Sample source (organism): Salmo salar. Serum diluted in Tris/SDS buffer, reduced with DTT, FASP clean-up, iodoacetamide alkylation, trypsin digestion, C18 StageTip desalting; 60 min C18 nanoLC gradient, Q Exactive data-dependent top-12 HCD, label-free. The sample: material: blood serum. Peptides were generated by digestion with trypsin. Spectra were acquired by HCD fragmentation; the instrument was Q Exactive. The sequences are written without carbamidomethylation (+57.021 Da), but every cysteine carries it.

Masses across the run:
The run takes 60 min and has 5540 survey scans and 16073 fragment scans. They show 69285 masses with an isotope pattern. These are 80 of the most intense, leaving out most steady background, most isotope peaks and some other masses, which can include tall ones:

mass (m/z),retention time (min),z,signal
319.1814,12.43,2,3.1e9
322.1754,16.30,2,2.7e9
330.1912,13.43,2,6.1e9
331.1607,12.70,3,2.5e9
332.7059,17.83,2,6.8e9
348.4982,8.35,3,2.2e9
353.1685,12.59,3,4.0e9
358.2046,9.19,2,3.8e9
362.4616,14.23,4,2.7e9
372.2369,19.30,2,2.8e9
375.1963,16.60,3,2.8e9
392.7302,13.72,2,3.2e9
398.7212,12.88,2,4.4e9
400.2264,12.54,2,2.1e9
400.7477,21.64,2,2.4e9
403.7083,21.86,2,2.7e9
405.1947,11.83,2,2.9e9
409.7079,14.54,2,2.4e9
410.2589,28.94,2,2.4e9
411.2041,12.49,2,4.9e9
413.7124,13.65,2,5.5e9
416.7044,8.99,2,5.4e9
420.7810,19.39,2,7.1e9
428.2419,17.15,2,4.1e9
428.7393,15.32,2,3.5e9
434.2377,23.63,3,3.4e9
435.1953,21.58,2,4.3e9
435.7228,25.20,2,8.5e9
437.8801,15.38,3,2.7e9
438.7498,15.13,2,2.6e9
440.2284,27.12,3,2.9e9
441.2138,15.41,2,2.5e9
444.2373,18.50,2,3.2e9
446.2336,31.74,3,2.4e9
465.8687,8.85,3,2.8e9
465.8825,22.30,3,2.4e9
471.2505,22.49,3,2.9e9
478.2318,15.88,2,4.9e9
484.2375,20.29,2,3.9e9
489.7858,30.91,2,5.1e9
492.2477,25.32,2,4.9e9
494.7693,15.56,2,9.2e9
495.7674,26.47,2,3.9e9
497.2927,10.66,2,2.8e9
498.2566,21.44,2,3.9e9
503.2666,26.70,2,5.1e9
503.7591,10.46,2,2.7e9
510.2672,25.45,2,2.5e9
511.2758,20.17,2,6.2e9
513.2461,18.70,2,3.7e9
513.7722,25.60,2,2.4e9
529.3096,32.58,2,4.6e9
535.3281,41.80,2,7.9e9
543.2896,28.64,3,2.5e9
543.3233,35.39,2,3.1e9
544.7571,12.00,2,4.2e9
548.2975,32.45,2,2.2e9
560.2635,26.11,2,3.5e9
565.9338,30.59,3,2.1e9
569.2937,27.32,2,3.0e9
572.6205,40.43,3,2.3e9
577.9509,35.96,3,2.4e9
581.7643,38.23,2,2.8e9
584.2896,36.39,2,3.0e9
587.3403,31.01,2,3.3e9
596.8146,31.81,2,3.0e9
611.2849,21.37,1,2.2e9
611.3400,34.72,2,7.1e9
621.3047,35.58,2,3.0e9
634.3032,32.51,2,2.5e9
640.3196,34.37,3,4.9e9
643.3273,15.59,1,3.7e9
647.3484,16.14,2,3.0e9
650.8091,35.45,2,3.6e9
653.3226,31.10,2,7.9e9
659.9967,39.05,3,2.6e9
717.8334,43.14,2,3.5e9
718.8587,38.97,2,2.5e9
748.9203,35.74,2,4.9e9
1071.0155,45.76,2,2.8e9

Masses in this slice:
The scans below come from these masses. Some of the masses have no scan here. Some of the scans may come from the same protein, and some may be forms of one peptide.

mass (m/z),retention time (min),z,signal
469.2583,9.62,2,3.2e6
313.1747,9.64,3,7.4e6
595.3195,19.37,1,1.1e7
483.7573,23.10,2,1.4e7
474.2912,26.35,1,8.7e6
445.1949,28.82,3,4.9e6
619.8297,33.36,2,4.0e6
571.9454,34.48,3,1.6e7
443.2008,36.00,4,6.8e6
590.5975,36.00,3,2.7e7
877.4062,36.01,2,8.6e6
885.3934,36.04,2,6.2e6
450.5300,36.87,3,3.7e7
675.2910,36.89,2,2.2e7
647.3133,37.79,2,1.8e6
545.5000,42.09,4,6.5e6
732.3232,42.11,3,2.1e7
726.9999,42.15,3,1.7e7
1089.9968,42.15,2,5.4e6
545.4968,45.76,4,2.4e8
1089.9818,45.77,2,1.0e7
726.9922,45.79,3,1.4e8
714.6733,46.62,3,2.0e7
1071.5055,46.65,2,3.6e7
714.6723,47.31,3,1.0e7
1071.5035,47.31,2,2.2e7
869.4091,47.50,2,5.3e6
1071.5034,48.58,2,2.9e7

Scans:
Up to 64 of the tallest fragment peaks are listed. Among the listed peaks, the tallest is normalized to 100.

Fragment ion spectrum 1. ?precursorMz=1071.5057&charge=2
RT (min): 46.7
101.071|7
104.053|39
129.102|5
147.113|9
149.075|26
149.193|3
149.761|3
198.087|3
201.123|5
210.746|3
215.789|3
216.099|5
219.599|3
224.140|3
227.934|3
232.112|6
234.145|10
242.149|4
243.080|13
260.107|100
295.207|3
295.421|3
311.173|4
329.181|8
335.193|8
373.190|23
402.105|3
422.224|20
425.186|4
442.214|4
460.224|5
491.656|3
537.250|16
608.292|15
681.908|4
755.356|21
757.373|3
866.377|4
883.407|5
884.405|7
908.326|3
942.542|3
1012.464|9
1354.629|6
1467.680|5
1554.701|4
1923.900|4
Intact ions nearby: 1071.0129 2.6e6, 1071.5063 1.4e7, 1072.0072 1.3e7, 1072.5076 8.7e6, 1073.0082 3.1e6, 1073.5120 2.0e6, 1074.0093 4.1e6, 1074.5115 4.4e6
Putative peptide: MQLSQSLDNLQQ(+0.98)FADSTSK - highly likely
From: Apolipoprotein A-I isoform X1 (LOC100136573, A0A1S3NQ06)
Annotated peaks:
147.113 y1
234.145 y2
335.193 y3
422.224 y4
537.250 y5
608.292 y6
755.356 y7
884.405 y8
1012.464 y9
1354.629 y12
1467.680 y13
1554.701 y14
260.107 b2
373.190 b3
460.224 b4
129.102 y1-H2O
866.377 y8-H2O
243.080 b2-NH3
442.214 b4-H2O
232.112 a2
198.087 int. SQ-H2O
201.123 int. LS
216.099 int. SQ
242.149 int. QL
311.173 int. QLS-H2O
329.181 int. QLS
101.071 imm(Q)
104.053 imm(M)

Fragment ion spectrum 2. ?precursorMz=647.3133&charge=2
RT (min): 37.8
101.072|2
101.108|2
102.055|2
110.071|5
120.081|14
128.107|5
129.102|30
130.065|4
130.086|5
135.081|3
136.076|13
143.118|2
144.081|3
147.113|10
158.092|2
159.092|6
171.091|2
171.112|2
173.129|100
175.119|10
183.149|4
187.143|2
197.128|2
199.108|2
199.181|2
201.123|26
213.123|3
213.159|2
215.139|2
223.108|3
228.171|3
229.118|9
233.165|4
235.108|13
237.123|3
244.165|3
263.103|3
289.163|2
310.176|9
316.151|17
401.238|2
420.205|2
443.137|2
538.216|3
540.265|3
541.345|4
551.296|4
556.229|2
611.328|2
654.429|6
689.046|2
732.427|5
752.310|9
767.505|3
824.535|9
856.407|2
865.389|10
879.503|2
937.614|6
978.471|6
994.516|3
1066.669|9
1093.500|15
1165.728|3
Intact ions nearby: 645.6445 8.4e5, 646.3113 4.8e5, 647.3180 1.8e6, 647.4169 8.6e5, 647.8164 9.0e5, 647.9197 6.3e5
Putative peptide: SIDLLD(-18.01)DTEYK - about even; SIDLLDD(-18.01)TEYK - about even
From: Apolipoprotein A-I isoform X1 (LOC100136573, A0A1S3NQ06)
Annotated peaks, assuming the first:
147.113 y1
310.176 y2
540.265 y4
752.310 y6
865.389 y7
978.471 y8
1093.500 y9
201.123 b2
316.151 b3
129.102 y1-H2O
130.086 y1-NH3
173.129 a2
229.118 int. ID
443.137 int. D(-18.01)DTE
101.108 imm(K)
102.055 imm(E)
136.076 imm(Y)

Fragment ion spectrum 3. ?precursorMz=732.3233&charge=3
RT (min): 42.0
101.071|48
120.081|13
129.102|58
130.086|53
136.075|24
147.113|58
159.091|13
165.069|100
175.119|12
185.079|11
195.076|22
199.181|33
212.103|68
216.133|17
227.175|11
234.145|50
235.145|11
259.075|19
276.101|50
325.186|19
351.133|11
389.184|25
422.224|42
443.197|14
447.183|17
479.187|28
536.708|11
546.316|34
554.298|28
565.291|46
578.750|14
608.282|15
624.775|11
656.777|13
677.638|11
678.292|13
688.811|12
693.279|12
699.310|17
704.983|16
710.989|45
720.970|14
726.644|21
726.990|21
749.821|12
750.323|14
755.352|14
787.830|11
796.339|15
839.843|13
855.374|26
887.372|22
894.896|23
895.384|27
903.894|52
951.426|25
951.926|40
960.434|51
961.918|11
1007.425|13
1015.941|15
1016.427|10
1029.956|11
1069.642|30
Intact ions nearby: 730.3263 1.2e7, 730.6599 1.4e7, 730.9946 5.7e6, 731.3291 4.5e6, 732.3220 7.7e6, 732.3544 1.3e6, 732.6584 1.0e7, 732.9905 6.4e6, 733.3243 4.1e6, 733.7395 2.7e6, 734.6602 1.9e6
Putative peptide: M(+15.99)QLSQSLDNLQQFADSTSK + a calcium ion in place of two protons (+37.947 Da) (site open) - about even
From: Apolipoprotein A-I isoform X1 (LOC100136573, A0A1S3NQ06), if the peptide is right
Annotated peaks:
147.113 y1
234.145 y2
422.224 y4
608.282 y6
755.352 y7
903.894 y16(2+)
960.434 y17(2+)
276.101 b2
389.184 b3
129.102 y1-H2O
130.086 y1-NH3
216.133 y2-H2O
787.830 y14-NH3(2+)
894.896 y16-H2O(2+)
895.384 y16-NH3(2+)
951.426 y17-H2O(2+)
951.926 y17-NH3(2+)
1015.941 y18-NH3(2+)
212.103 b2-CH4SO
259.075 b2-NH3
325.186 b3-CH4SO
710.989 parent-CH4SO(3+)
726.644 parent-NH3(3+)
101.071 imm(Q)
120.081 imm(F)

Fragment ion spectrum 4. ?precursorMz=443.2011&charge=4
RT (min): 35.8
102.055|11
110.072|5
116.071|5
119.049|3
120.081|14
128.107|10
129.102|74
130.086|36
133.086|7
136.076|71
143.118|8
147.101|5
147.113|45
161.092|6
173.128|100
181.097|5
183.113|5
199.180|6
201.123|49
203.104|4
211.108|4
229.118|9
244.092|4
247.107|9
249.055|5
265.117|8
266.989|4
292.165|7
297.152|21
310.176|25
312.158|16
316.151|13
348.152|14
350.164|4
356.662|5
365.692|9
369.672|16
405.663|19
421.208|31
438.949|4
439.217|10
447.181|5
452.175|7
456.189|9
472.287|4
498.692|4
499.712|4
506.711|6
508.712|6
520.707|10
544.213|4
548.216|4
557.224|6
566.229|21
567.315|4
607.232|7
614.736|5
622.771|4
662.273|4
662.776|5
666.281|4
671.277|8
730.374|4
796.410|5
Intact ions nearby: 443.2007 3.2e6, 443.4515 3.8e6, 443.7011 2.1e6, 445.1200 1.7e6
Putative peptide: SIDLLDDTEYKEYK and a calcium ion in place of two protons (+37.947 Da), position not fixed by the fragments - highly likely
From: Apolipoprotein A-I isoform X1 (LOC100136573, A0A1S3NQ06)
Annotated peaks:
147.113 y1
310.176 y2
439.217 y3
567.315 y4
730.374 y5
365.692 y5(2+)
557.224 y8(2+)
614.736 y9(2+)
671.277 y10(2+)
201.123 b2
316.151 b3
666.281 b11(2+)
129.102 y1-H2O
130.086 y1-NH3
292.165 y2-H2O
421.208 y3-H2O
211.108 y3-H2O(2+)
548.216 y8-H2O(2+)
662.273 y10-H2O(2+)
183.113 b2-H2O
173.128 a2
438.949 parent-NH3(4+)
229.118 int. ID
102.055 imm(E)
136.076 imm(Y)
662.776 y10-H2O(2+)+i

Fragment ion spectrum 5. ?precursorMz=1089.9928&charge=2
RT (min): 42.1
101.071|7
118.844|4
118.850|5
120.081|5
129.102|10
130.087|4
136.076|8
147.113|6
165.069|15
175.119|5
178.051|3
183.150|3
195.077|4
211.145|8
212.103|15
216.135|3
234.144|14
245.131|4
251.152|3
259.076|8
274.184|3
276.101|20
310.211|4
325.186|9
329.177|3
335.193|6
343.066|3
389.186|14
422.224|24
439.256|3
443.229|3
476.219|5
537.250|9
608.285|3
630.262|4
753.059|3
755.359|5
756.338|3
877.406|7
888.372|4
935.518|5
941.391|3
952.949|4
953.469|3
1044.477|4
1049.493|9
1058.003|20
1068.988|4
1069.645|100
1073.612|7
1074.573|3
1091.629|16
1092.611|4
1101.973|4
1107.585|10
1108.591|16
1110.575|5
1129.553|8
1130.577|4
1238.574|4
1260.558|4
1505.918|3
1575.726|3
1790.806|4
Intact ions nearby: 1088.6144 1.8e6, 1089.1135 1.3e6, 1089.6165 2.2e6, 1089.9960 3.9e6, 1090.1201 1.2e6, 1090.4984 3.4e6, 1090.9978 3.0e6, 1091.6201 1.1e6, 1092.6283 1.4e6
Compared with scan 1, this peptide measures about 36.97 Da heavier. Recurring here: scan 1's y1, y2, y3, y4, y5, y6 and y7.
Putative peptide: M(+15.99)QLSQSLDNLQQFADSTSK with a sodium ion in place of a proton (+21.982 Da); the site is not settled - highly likely
From: Apolipoprotein A-I isoform X1 (LOC100136573, A0A1S3NQ06)
Annotated peaks:
147.113 y1
234.144 y2
335.193 y3
422.224 y4
537.250 y5
608.285 y6
755.359 y7
1575.726 y14
1790.806 y16
276.101 b2
389.186 b3
476.219 b4
941.391 b8
129.102 y1-H2O
130.087 y1-NH3
216.135 y2-H2O
212.103 b2-CH4SO
259.076 b2-NH3
325.186 b3-CH4SO
877.406 b8-CH4SO
1058.003 parent-CH4SO(2+)
101.071 imm(Q)
120.081 imm(F)

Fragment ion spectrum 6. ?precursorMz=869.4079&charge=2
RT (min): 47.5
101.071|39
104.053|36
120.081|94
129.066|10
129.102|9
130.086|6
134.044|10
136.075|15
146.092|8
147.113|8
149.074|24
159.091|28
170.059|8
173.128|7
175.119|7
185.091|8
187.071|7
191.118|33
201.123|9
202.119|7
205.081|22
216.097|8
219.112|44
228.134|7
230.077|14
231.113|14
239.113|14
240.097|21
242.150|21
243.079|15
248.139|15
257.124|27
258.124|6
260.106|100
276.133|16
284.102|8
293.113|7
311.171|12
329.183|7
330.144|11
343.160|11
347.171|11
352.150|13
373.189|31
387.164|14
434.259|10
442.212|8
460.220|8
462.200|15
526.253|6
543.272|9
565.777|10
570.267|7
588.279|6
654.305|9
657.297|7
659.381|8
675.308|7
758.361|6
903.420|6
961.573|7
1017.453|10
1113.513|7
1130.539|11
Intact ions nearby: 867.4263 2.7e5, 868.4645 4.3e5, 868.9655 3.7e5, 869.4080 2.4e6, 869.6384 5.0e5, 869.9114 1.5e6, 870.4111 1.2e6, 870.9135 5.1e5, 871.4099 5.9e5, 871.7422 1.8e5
Relative to scan 1, this peptide measures about 404.20 Da lighter. Shared peaks include that scan's b2, b3 and b4.
Putative peptide: MQLSQSLDNLQQFAD - almost certain
From: Apolipoprotein A-I isoform X1 (LOC100136573, A0A1S3NQ06)
Annotated peaks:
134.044 y1
205.081 y2
352.150 y3
260.106 b2
373.189 b3
460.220 b4
588.279 b5
675.308 b6
903.420 b8
1017.453 b9
1130.539 b10
187.071 y2-H2O
462.200 y4-H2O
243.079 b2-NH3
442.212 b4-H2O
570.267 b5-H2O
657.297 b6-H2O
1113.513 b10-NH3
173.128 int. LS-CO
191.118 int. FA-CO
201.123 int. LS
216.097 int. SQ
219.112 int. FA
228.134 int. NL
230.077 int. DN
242.150 int. QL
248.139 int. QF-CO
257.124 int. QQ
276.133 int. QF
311.171 int. QLS-H2O
329.183 int. QLS
343.160 int. LDN
347.171 int. QFA
101.071 imm(Q)
104.053 imm(M)
120.081 imm(F)

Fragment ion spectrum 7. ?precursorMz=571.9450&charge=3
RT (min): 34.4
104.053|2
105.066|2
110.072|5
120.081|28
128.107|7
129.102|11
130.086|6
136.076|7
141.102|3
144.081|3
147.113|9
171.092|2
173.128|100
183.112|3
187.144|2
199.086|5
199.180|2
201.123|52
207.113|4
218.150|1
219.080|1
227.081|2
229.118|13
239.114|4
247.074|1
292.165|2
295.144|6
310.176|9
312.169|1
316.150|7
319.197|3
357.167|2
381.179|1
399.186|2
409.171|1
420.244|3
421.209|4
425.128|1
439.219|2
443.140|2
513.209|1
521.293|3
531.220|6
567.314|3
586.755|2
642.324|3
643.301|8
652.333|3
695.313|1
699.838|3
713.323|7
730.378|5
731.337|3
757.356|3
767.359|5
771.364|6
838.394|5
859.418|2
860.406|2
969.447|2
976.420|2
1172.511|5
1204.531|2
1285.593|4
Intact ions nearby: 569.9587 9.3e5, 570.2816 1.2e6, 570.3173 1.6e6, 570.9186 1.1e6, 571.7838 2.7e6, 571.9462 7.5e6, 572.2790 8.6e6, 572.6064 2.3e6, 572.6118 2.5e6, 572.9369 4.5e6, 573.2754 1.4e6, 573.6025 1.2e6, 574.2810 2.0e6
Putative peptide: SIDLLD(-18.01)DTEYKEYK - about even; SIDLLDD(-18.01)TEYKEYK - less likely; SIDLLDDT(-18.01)EYKEYK - less likely
From: Apolipoprotein A-I isoform X1 (LOC100136573, A0A1S3NQ06)
Annotated peaks, assuming the first:
147.113 y1
310.176 y2
439.219 y3
567.314 y4
730.378 y5
859.418 y6
1172.511 y9
586.755 y9(2+)
1285.593 y10
643.301 y10(2+)
699.838 y11(2+)
757.356 y12(2+)
201.123 b2
316.150 b3
129.102 y1-H2O
130.086 y1-NH3
292.165 y2-H2O
421.209 y3-H2O
183.112 b2-H2O
173.128 a2
229.118 int. ID
443.140 int. D(-18.01)DTE
136.076 imm(Y)

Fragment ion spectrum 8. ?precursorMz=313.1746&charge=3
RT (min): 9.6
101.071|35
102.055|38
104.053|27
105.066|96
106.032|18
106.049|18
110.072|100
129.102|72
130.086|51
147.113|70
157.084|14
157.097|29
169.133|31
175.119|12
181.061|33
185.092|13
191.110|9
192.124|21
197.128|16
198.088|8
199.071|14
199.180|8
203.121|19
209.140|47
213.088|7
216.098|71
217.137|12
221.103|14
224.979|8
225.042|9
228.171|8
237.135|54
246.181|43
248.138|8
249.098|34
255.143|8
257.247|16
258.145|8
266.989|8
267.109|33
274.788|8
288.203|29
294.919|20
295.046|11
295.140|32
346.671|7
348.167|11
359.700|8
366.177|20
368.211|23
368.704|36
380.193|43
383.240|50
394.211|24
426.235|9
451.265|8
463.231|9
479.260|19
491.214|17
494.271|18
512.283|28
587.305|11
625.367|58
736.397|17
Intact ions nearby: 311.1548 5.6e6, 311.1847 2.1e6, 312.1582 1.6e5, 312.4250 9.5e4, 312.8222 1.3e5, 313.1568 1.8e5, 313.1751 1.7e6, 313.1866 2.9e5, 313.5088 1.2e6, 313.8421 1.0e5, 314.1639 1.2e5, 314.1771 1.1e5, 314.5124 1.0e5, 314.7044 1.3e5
Putative peptide: PSQLEHVK - almost certain
From: Apolipoprotein A-I isoform X1 (LOC100136573, A0A1S3NQ06)
Annotated peaks:
147.113 y1
246.181 y2
383.240 y3
192.124 y3(2+)
512.283 y4
625.367 y5
185.092 b2
426.235 b4
346.671 b6(2+)
129.102 y1-H2O
130.086 y1-NH3
228.171 y2-H2O
494.271 y4-H2O
736.397 y6-NH3
368.211 y6-H2O(2+)
368.704 y6-NH3(2+)
295.140 b3-H2O
157.097 a2
348.167 int. EHV-H2O
366.177 int. EHV
380.193 int. LEH
479.260 int. LEHV
101.071 imm(Q)
102.055 imm(E)
110.072 imm(H)

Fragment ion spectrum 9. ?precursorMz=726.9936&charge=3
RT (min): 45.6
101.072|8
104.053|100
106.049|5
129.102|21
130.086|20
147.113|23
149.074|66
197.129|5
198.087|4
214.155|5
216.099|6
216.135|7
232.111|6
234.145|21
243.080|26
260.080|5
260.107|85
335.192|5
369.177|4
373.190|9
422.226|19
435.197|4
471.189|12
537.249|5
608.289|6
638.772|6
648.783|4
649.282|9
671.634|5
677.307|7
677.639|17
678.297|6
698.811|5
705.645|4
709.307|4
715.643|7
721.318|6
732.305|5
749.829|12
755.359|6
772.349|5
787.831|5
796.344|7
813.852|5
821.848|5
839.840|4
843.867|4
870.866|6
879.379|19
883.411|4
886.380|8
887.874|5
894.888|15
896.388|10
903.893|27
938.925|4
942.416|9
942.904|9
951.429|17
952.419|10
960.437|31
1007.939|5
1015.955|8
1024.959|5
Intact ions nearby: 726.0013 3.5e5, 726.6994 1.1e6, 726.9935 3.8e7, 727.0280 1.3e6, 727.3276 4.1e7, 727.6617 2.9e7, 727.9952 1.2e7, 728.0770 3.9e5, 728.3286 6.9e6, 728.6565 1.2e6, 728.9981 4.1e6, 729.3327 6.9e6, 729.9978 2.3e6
Compared with scan 1, this peptide measures about 36.96 Da heavier. Shared peaks include scan 1's b3, y1, y2, y3, y4, y5, y6 and y7.
Putative peptide: MQLSQSLDNLQQFADSTSK with a calcium ion in place of two protons (+37.947 Da) (unlocalised) - highly likely
From: Apolipoprotein A-I isoform X1 (LOC100136573, A0A1S3NQ06)
Annotated peaks:
147.113 y1
234.145 y2
335.192 y3
422.226 y4
537.249 y5
608.289 y6
755.359 y7
883.411 y8
796.344 y14(2+)
903.893 y16(2+)
960.437 y17(2+)
260.107 b2
373.190 b3
129.102 y1-H2O
130.086 y1-NH3
216.135 y2-H2O
369.177 y7-H2O(2+)
787.831 y14-NH3(2+)
894.888 y16-H2O(2+)
951.429 y17-H2O(2+)
1015.955 y18-NH3(2+)
243.080 b2-NH3
232.111 a2
721.318 parent-NH3(3+)
198.087 int. SQ-H2O
216.099 int. SQ
101.072 imm(Q)
104.053 imm(M)

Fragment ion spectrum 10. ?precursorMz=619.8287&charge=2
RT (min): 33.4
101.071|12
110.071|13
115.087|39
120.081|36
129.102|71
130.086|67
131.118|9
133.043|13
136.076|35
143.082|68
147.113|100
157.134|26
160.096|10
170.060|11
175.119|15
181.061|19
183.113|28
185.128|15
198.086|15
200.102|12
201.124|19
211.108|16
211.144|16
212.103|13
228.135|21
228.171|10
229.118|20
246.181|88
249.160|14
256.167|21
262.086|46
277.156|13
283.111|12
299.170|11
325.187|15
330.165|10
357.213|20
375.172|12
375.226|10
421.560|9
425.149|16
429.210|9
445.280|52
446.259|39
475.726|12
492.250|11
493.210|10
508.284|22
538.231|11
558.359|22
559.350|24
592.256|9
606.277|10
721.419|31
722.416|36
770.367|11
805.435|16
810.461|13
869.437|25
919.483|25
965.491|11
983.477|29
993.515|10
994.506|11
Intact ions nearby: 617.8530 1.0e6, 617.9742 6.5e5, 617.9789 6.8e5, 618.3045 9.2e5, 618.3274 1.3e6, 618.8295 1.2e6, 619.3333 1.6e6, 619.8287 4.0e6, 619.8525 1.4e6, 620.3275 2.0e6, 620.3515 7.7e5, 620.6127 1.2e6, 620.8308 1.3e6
Putative peptide: AALNM(+15.99)YIAQ(+0.98)VK - almost certain
From: Apolipoprotein A-I isoform X1 (LOC100136573, A0A1S3NQ06)
Annotated peaks:
147.113 y1
246.181 y2
375.226 y3
446.259 y4
559.350 y5
722.416 y6
869.437 y7
983.477 y8
492.250 y8(2+)
143.082 b2
256.167 b3
129.102 y1-H2O
130.086 y1-NH3
357.213 y3-H2O
115.087 a2
228.171 a3
157.134 int. AL-CO
185.128 int. AL
201.124 int. Q(+0.98)V-CO
228.135 int. LN
229.118 int. Q(+0.98)V
249.160 int. YI-CO
262.086 int. NM(+15.99)
277.156 int. YI
299.170 int. ALN
375.172 int. LNM(+15.99)
425.149 int. NM(+15.99)Y
538.231 int. LNM(+15.99)Y
136.076 imm(Y)

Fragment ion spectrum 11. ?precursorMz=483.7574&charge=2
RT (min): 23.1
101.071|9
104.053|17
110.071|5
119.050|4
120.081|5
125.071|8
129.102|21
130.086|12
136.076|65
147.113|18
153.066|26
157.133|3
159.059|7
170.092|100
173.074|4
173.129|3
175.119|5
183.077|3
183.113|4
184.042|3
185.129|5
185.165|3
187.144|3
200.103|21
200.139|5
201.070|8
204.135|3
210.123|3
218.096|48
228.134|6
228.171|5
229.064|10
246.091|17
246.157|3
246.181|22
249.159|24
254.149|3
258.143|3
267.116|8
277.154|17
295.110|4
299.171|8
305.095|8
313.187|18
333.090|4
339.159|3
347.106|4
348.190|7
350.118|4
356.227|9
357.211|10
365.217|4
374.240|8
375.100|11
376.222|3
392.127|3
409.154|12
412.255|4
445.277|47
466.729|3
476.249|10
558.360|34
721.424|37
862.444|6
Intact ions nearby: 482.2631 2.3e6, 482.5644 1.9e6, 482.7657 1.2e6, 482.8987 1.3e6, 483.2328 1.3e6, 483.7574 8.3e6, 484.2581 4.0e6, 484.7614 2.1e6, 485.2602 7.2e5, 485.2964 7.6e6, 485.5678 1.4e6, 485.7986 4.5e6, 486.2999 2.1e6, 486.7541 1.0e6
Putative peptide: NMYIAQVK - almost certain
From: Apolipoprotein A-I isoform X1 (LOC100136573, A0A1S3NQ06)
Annotated peaks:
147.113 y1
246.181 y2
374.240 y3
445.277 y4
558.360 y5
721.424 y6
246.091 b2
409.154 b3
129.102 y1-H2O
130.086 y1-NH3
228.171 y2-H2O
356.227 y3-H2O
357.211 y3-NH3
229.064 b2-NH3
392.127 b3-NH3
218.096 a2
157.133 int. IA-CO
185.129 int. IA
200.103 int. AQ
200.139 int. QV-CO
228.134 int. QV
249.159 int. YI-CO
267.116 int. MY-CO
277.154 int. YI
295.110 int. MY
299.171 int. AQV
313.187 int. IAQ
348.190 int. YIA
412.255 int. IAQV
476.249 int. YIAQ
101.071 imm(Q)
104.053 imm(M)
136.076 imm(Y)

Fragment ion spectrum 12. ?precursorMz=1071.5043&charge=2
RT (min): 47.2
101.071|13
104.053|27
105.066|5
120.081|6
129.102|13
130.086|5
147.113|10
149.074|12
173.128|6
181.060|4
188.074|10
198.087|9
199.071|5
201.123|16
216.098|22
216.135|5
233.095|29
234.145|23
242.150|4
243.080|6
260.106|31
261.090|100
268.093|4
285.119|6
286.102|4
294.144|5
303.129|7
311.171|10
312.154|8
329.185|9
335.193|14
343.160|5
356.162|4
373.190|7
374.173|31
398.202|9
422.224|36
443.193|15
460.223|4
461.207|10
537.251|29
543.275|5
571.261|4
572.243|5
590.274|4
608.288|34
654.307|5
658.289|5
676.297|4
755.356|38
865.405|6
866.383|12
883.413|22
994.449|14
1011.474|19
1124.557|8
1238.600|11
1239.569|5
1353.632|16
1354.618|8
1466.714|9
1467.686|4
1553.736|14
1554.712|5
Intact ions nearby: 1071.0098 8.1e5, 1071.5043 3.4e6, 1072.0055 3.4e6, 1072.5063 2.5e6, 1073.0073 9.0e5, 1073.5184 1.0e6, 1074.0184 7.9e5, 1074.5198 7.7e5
The same precursor as scan 1. A modification may sit on another residue here, which would move the fragments between the two sites. Recurring here: scan 1's y1, y2, y3, y4, y5, y6 and y7.
Putative peptide: MQ(+0.98)LSQSLDNLQQFADSTSK - highly likely
From: Apolipoprotein A-I isoform X1 (LOC100136573, A0A1S3NQ06)
Annotated peaks:
147.113 y1
234.145 y2
335.193 y3
422.224 y4
537.251 y5
608.288 y6
755.356 y7
883.413 y8
1011.474 y9
1124.557 y10
1238.600 y11
1353.632 y12
1466.714 y13
1553.736 y14
261.090 b2
374.173 b3
461.207 b4
676.297 b6
129.102 y1-H2O
130.086 y1-NH3
216.135 y2-H2O
590.274 y6-H2O
865.405 y8-H2O
866.383 y8-NH3
994.449 y9-NH3
243.080 b2-H2O
356.162 b3-H2O
443.193 b4-H2O
572.243 b5-NH3
658.289 b6-H2O
233.095 a2
173.128 int. LS-CO
198.087 int. SQ-H2O
201.123 int. LS
216.098 int. SQ
242.150 int. LQ
285.119 int. SQS-H2O
303.129 int. SQS
343.160 int. LDN
101.071 imm(Q)
104.053 imm(M)
120.081 imm(F)

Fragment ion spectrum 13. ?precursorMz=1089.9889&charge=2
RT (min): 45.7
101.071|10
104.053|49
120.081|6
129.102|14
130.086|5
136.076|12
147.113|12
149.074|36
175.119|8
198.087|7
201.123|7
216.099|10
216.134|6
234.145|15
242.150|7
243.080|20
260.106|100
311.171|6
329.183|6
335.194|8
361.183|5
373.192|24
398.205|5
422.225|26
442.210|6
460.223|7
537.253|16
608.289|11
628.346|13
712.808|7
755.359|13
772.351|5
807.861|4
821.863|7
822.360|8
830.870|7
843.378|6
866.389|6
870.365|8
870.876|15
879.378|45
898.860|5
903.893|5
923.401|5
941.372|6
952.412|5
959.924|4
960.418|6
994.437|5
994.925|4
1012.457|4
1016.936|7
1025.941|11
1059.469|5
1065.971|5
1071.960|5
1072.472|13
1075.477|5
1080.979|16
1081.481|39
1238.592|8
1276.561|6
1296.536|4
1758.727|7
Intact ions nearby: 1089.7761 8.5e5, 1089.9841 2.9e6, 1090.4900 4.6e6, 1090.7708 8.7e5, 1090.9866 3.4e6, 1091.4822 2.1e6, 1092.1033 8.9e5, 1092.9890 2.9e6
Same neutral mass as scan 9, in a different charge state and at about the same time. Recurring here: scan 9's y1, y2, y3, y4, y5, y6, y7 and y16(2+).
Putative peptide: MQLSQSLDNLQQFADSTSK with a calcium ion in place of two protons (+37.947 Da) (unlocalised) - highly likely
From: Apolipoprotein A-I isoform X1 (LOC100136573, A0A1S3NQ06)
Annotated peaks:
147.113 y1
234.145 y2
335.194 y3
422.225 y4
537.253 y5
608.289 y6
755.359 y7
1238.592 y11
903.893 y16(2+)
260.106 b2
373.192 b3
460.223 b4
941.372 b8
129.102 y1-H2O
130.086 y1-NH3
216.134 y2-H2O
866.389 y8-NH3
243.080 b2-NH3
442.210 b4-H2O
1080.979 parent-H2O(2+)
1081.481 parent-NH3(2+)
198.087 int. SQ-H2O
201.123 int. LS
216.099 int. SQ
242.150 int. QL
311.171 int. QLS-H2O
329.183 int. QLS
101.071 imm(Q)
104.053 imm(M)
120.081 imm(F)

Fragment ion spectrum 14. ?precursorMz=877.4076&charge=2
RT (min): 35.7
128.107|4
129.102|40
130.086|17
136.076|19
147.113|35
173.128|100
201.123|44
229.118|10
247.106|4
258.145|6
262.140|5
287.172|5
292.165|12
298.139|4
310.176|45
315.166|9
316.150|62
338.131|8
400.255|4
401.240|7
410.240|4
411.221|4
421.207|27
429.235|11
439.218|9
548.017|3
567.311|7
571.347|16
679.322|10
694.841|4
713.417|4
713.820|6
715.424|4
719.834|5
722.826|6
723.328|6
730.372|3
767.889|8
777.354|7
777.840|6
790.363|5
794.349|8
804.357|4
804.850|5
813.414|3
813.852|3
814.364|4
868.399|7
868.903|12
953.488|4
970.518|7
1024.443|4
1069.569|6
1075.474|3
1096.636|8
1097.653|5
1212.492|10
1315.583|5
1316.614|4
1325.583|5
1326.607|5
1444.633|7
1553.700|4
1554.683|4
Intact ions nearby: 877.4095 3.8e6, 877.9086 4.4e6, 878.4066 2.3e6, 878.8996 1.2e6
Against scan 4, the neutral mass is about 15.97 Da lighter. The peaks in common include that scan's b2, b3, y1, y2, y3, y4 and y5.
Putative peptide: SIDLLDDTEYKEYK and a sodium ion in place of a proton (+21.982 Da), position not fixed by the fragments - highly likely
From: Apolipoprotein A-I isoform X1 (LOC100136573, A0A1S3NQ06)
Annotated peaks:
147.113 y1
310.176 y2
439.218 y3
567.311 y4
730.372 y5
1075.474 y8
1212.492 y9
1325.583 y10
719.834 y11(2+)
1553.700 y12
777.354 y12(2+)
201.123 b2
316.150 b3
429.235 b4
679.322 b6
794.349 b7
1024.443 b9
1315.583 b11
1444.633 b12
722.826 b12(2+)
804.357 b13(2+)
129.102 y1-H2O
130.086 y1-NH3
292.165 y2-H2O
421.207 y3-H2O
298.139 b3-H2O
411.221 b4-H2O
713.820 b12-H2O(2+)
173.128 a2
401.240 a4
868.399 parent-H2O(2+)
868.903 parent-NH3(2+)
229.118 int. ID
258.145 int. KE
136.076 imm(Y)
723.328 b12(2+)+i

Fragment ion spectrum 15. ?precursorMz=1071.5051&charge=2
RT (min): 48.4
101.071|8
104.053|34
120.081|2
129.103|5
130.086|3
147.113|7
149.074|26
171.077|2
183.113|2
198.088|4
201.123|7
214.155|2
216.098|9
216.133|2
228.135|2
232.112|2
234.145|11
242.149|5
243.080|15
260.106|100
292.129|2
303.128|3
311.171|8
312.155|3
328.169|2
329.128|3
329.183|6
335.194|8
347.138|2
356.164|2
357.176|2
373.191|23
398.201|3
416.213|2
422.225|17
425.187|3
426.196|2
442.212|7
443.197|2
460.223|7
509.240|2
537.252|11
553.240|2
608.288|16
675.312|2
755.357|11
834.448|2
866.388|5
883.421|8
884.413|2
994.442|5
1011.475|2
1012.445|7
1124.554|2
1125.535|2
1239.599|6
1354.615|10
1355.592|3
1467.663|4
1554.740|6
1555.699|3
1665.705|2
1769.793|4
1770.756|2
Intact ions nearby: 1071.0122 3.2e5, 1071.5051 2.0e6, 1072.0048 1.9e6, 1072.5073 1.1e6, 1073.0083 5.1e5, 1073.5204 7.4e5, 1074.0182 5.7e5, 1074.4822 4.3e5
Same precursor as scan 1, but 2 min later. A modification may sit on another residue here, which would move the fragments between the two sites. Shared peaks include scan 1's y1, y2, y3, y4, y5, y6, y7 and y12.
Putative peptide: MQLSQSLDN(+0.98)LQQFADSTSK - more likely than not; MQLSQSLDNLQQ(+0.98)FADSTSK - less likely; MQLSQSLDNLQ(+0.98)QFADSTSK - less likely
From: Apolipoprotein A-I isoform X1 (LOC100136573, A0A1S3NQ06)
Annotated peaks, assuming the first:
147.113 y1
234.145 y2
335.194 y3
422.225 y4
537.252 y5
608.288 y6
755.357 y7
883.421 y8
1011.475 y9
1124.554 y10
1354.615 y12
1554.740 y14
260.106 b2
373.191 b3
460.223 b4
675.312 b6
129.103 y1-H2O
130.086 y1-NH3
216.133 y2-H2O
866.388 y8-NH3
994.442 y9-NH3
243.080 b2-NH3
356.164 b3-NH3
442.212 b4-H2O
443.197 b4-NH3
232.112 a2
183.113 int. LS-H2O
198.088 int. SQ-H2O
201.123 int. LS
214.155 int. QL-CO
216.098 int. SQ
242.149 int. QL
303.128 int. SQS
311.171 int. QLS-H2O
329.183 int. QLS
357.176 int. N(+0.98)LQ
416.213 int. LSQS
101.071 imm(Q)
104.053 imm(M)
120.081 imm(F)

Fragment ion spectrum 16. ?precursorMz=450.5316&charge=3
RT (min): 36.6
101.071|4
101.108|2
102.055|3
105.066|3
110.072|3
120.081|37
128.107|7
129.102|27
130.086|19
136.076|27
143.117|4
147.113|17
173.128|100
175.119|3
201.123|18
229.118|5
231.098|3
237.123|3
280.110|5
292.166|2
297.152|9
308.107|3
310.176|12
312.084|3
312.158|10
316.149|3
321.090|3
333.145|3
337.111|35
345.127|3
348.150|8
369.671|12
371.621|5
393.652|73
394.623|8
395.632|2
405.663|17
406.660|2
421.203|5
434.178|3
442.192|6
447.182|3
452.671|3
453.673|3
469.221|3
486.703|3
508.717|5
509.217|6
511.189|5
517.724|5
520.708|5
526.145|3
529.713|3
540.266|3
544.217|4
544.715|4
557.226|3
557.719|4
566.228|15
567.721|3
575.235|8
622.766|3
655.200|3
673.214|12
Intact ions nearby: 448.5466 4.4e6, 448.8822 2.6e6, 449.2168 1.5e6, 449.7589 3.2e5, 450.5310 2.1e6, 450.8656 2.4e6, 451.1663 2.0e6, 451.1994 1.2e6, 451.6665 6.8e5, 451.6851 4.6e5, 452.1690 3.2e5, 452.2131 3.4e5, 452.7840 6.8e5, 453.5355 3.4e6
Against scan 4, this peptide measures about 420.20 Da lighter. Shared peaks include that scan's b2, b3, y1 and y2.
Putative peptide: SIDLLDDTEYK with a calcium ion in place of two protons (+37.947 Da) (unlocalised) - highly likely
From: Apolipoprotein A-I isoform X1 (LOC100136573, A0A1S3NQ06)
Annotated peaks:
147.113 y1
310.176 y2
540.266 y4
517.724 y8(2+)
575.235 y9(2+)
201.123 b2
316.149 b3
129.102 y1-H2O
130.086 y1-NH3
292.166 y2-H2O
421.203 y3-H2O
395.632 y6-H2O(2+)
508.717 y8-H2O(2+)
566.228 y9-H2O(2+)
622.766 y10-H2O(2+)
173.128 a2
229.118 int. ID
231.098 int. TE
101.108 imm(K)
102.055 imm(E)
136.076 imm(Y)
509.217 y8-H2O(2+)+i

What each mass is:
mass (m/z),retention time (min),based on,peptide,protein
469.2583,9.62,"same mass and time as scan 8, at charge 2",PSQLEHVK,Apolipoprotein A-I isoform X1 (A0A1S3NQ06)
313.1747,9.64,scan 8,PSQLEHVK,Apolipoprotein A-I isoform X1 (A0A1S3NQ06)
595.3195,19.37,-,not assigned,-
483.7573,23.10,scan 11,NMYIAQVK,Apolipoprotein A-I isoform X1 (A0A1S3NQ06)
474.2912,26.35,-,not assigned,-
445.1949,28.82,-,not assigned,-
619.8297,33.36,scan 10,AALNM(+15.99)YIAQ(+0.98)VK,Apolipoprotein A-I isoform X1 (A0A1S3NQ06)
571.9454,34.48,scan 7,SIDLLD(-18.01)DTEYKEYK (site uncertain),Apolipoprotein A-I isoform X1 (A0A1S3NQ06)
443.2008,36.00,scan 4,"SIDLLDDTEYKEYK and a calcium ion in place of two protons (+37.947 Da), position not fixed by the fragments",Apolipoprotein A-I isoform X1 (A0A1S3NQ06)
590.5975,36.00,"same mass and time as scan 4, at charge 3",SIDLLDDTEYKEYK + a calcium ion in place of two protons (+37.947 Da) (site open),Apolipoprotein A-I isoform X1 (A0A1S3NQ06)
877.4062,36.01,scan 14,SIDLLDDTEYKEYK with a sodium ion in place of a proton (+21.982 Da) (unlocalised),Apolipoprotein A-I isoform X1 (A0A1S3NQ06)
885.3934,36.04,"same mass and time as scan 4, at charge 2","SIDLLDDTEYKEYK plus a calcium ion in place of two protons (+37.947 Da), site not determined",Apolipoprotein A-I isoform X1 (A0A1S3NQ06)
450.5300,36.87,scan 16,"SIDLLDDTEYK and a calcium ion in place of two protons (+37.947 Da), position not fixed by the fragments",Apolipoprotein A-I isoform X1 (A0A1S3NQ06)
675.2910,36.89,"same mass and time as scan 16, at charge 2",SIDLLDDTEYK with a calcium ion in place of two protons (+37.947 Da); the site is not settled,Apolipoprotein A-I isoform X1 (A0A1S3NQ06)
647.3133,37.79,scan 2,SIDLLD(-18.01)DTEYK (site uncertain),Apolipoprotein A-I isoform X1 (A0A1S3NQ06)
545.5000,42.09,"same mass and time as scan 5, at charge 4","M(+15.99)QLSQSLDNLQQFADSTSK, carrying a sodium ion in place of a proton (+21.982 Da) at an undetermined site",Apolipoprotein A-I isoform X1 (A0A1S3NQ06)
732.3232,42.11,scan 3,M(+15.99)QLSQSLDNLQQFADSTSK with a calcium ion in place of two protons (+37.947 Da); the site is not settled (only a guess),"Apolipoprotein A-I isoform X1 (A0A1S3NQ06), if the peptide is right"
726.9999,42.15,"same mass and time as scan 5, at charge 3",M(+15.99)QLSQSLDNLQQFADSTSK with a sodium ion in place of a proton (+21.982 Da); the site is not settled,Apolipoprotein A-I isoform X1 (A0A1S3NQ06)
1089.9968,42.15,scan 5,M(+15.99)QLSQSLDNLQQFADSTSK + a sodium ion in place of a proton (+21.982 Da) (site open),Apolipoprotein A-I isoform X1 (A0A1S3NQ06)
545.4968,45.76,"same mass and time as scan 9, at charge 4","MQLSQSLDNLQQFADSTSK plus a calcium ion in place of two protons (+37.947 Da), site not determined",Apolipoprotein A-I isoform X1 (A0A1S3NQ06)
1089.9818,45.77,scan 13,MQLSQSLDNLQQFADSTSK + a calcium ion in place of two protons (+37.947 Da) (site open),Apolipoprotein A-I isoform X1 (A0A1S3NQ06)
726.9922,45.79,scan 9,MQLSQSLDNLQQFADSTSK with a calcium ion in place of two protons (+37.947 Da); the site is not settled,Apolipoprotein A-I isoform X1 (A0A1S3NQ06)
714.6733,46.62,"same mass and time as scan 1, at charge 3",MQLSQSLDNLQQ(+0.98)FADSTSK,Apolipoprotein A-I isoform X1 (A0A1S3NQ06)
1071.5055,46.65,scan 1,MQLSQSLDNLQQ(+0.98)FADSTSK,Apolipoprotein A-I isoform X1 (A0A1S3NQ06)
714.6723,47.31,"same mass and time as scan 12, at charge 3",MQ(+0.98)LSQSLDNLQQFADSTSK,Apolipoprotein A-I isoform X1 (A0A1S3NQ06)
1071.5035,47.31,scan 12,MQ(+0.98)LSQSLDNLQQFADSTSK,Apolipoprotein A-I isoform X1 (A0A1S3NQ06)
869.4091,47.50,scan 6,MQLSQSLDNLQQFAD,Apolipoprotein A-I isoform X1 (A0A1S3NQ06)
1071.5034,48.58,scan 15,MQLSQSLDN(+0.98)LQQFADSTSK (site uncertain),Apolipoprotein A-I isoform X1 (A0A1S3NQ06)

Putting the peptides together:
- Scans 1, 2, 4, 5, 6, 7, 8, 9, 10, 11, 12, 13, 14, 15 and 16: 7 peptides of Apolipoprotein A-I isoform X1 (LOC100136573, A0A1S3NQ06). These scans cover residues 26-44 and 50-82 of its 262 residues. Scan 3 may belong here too.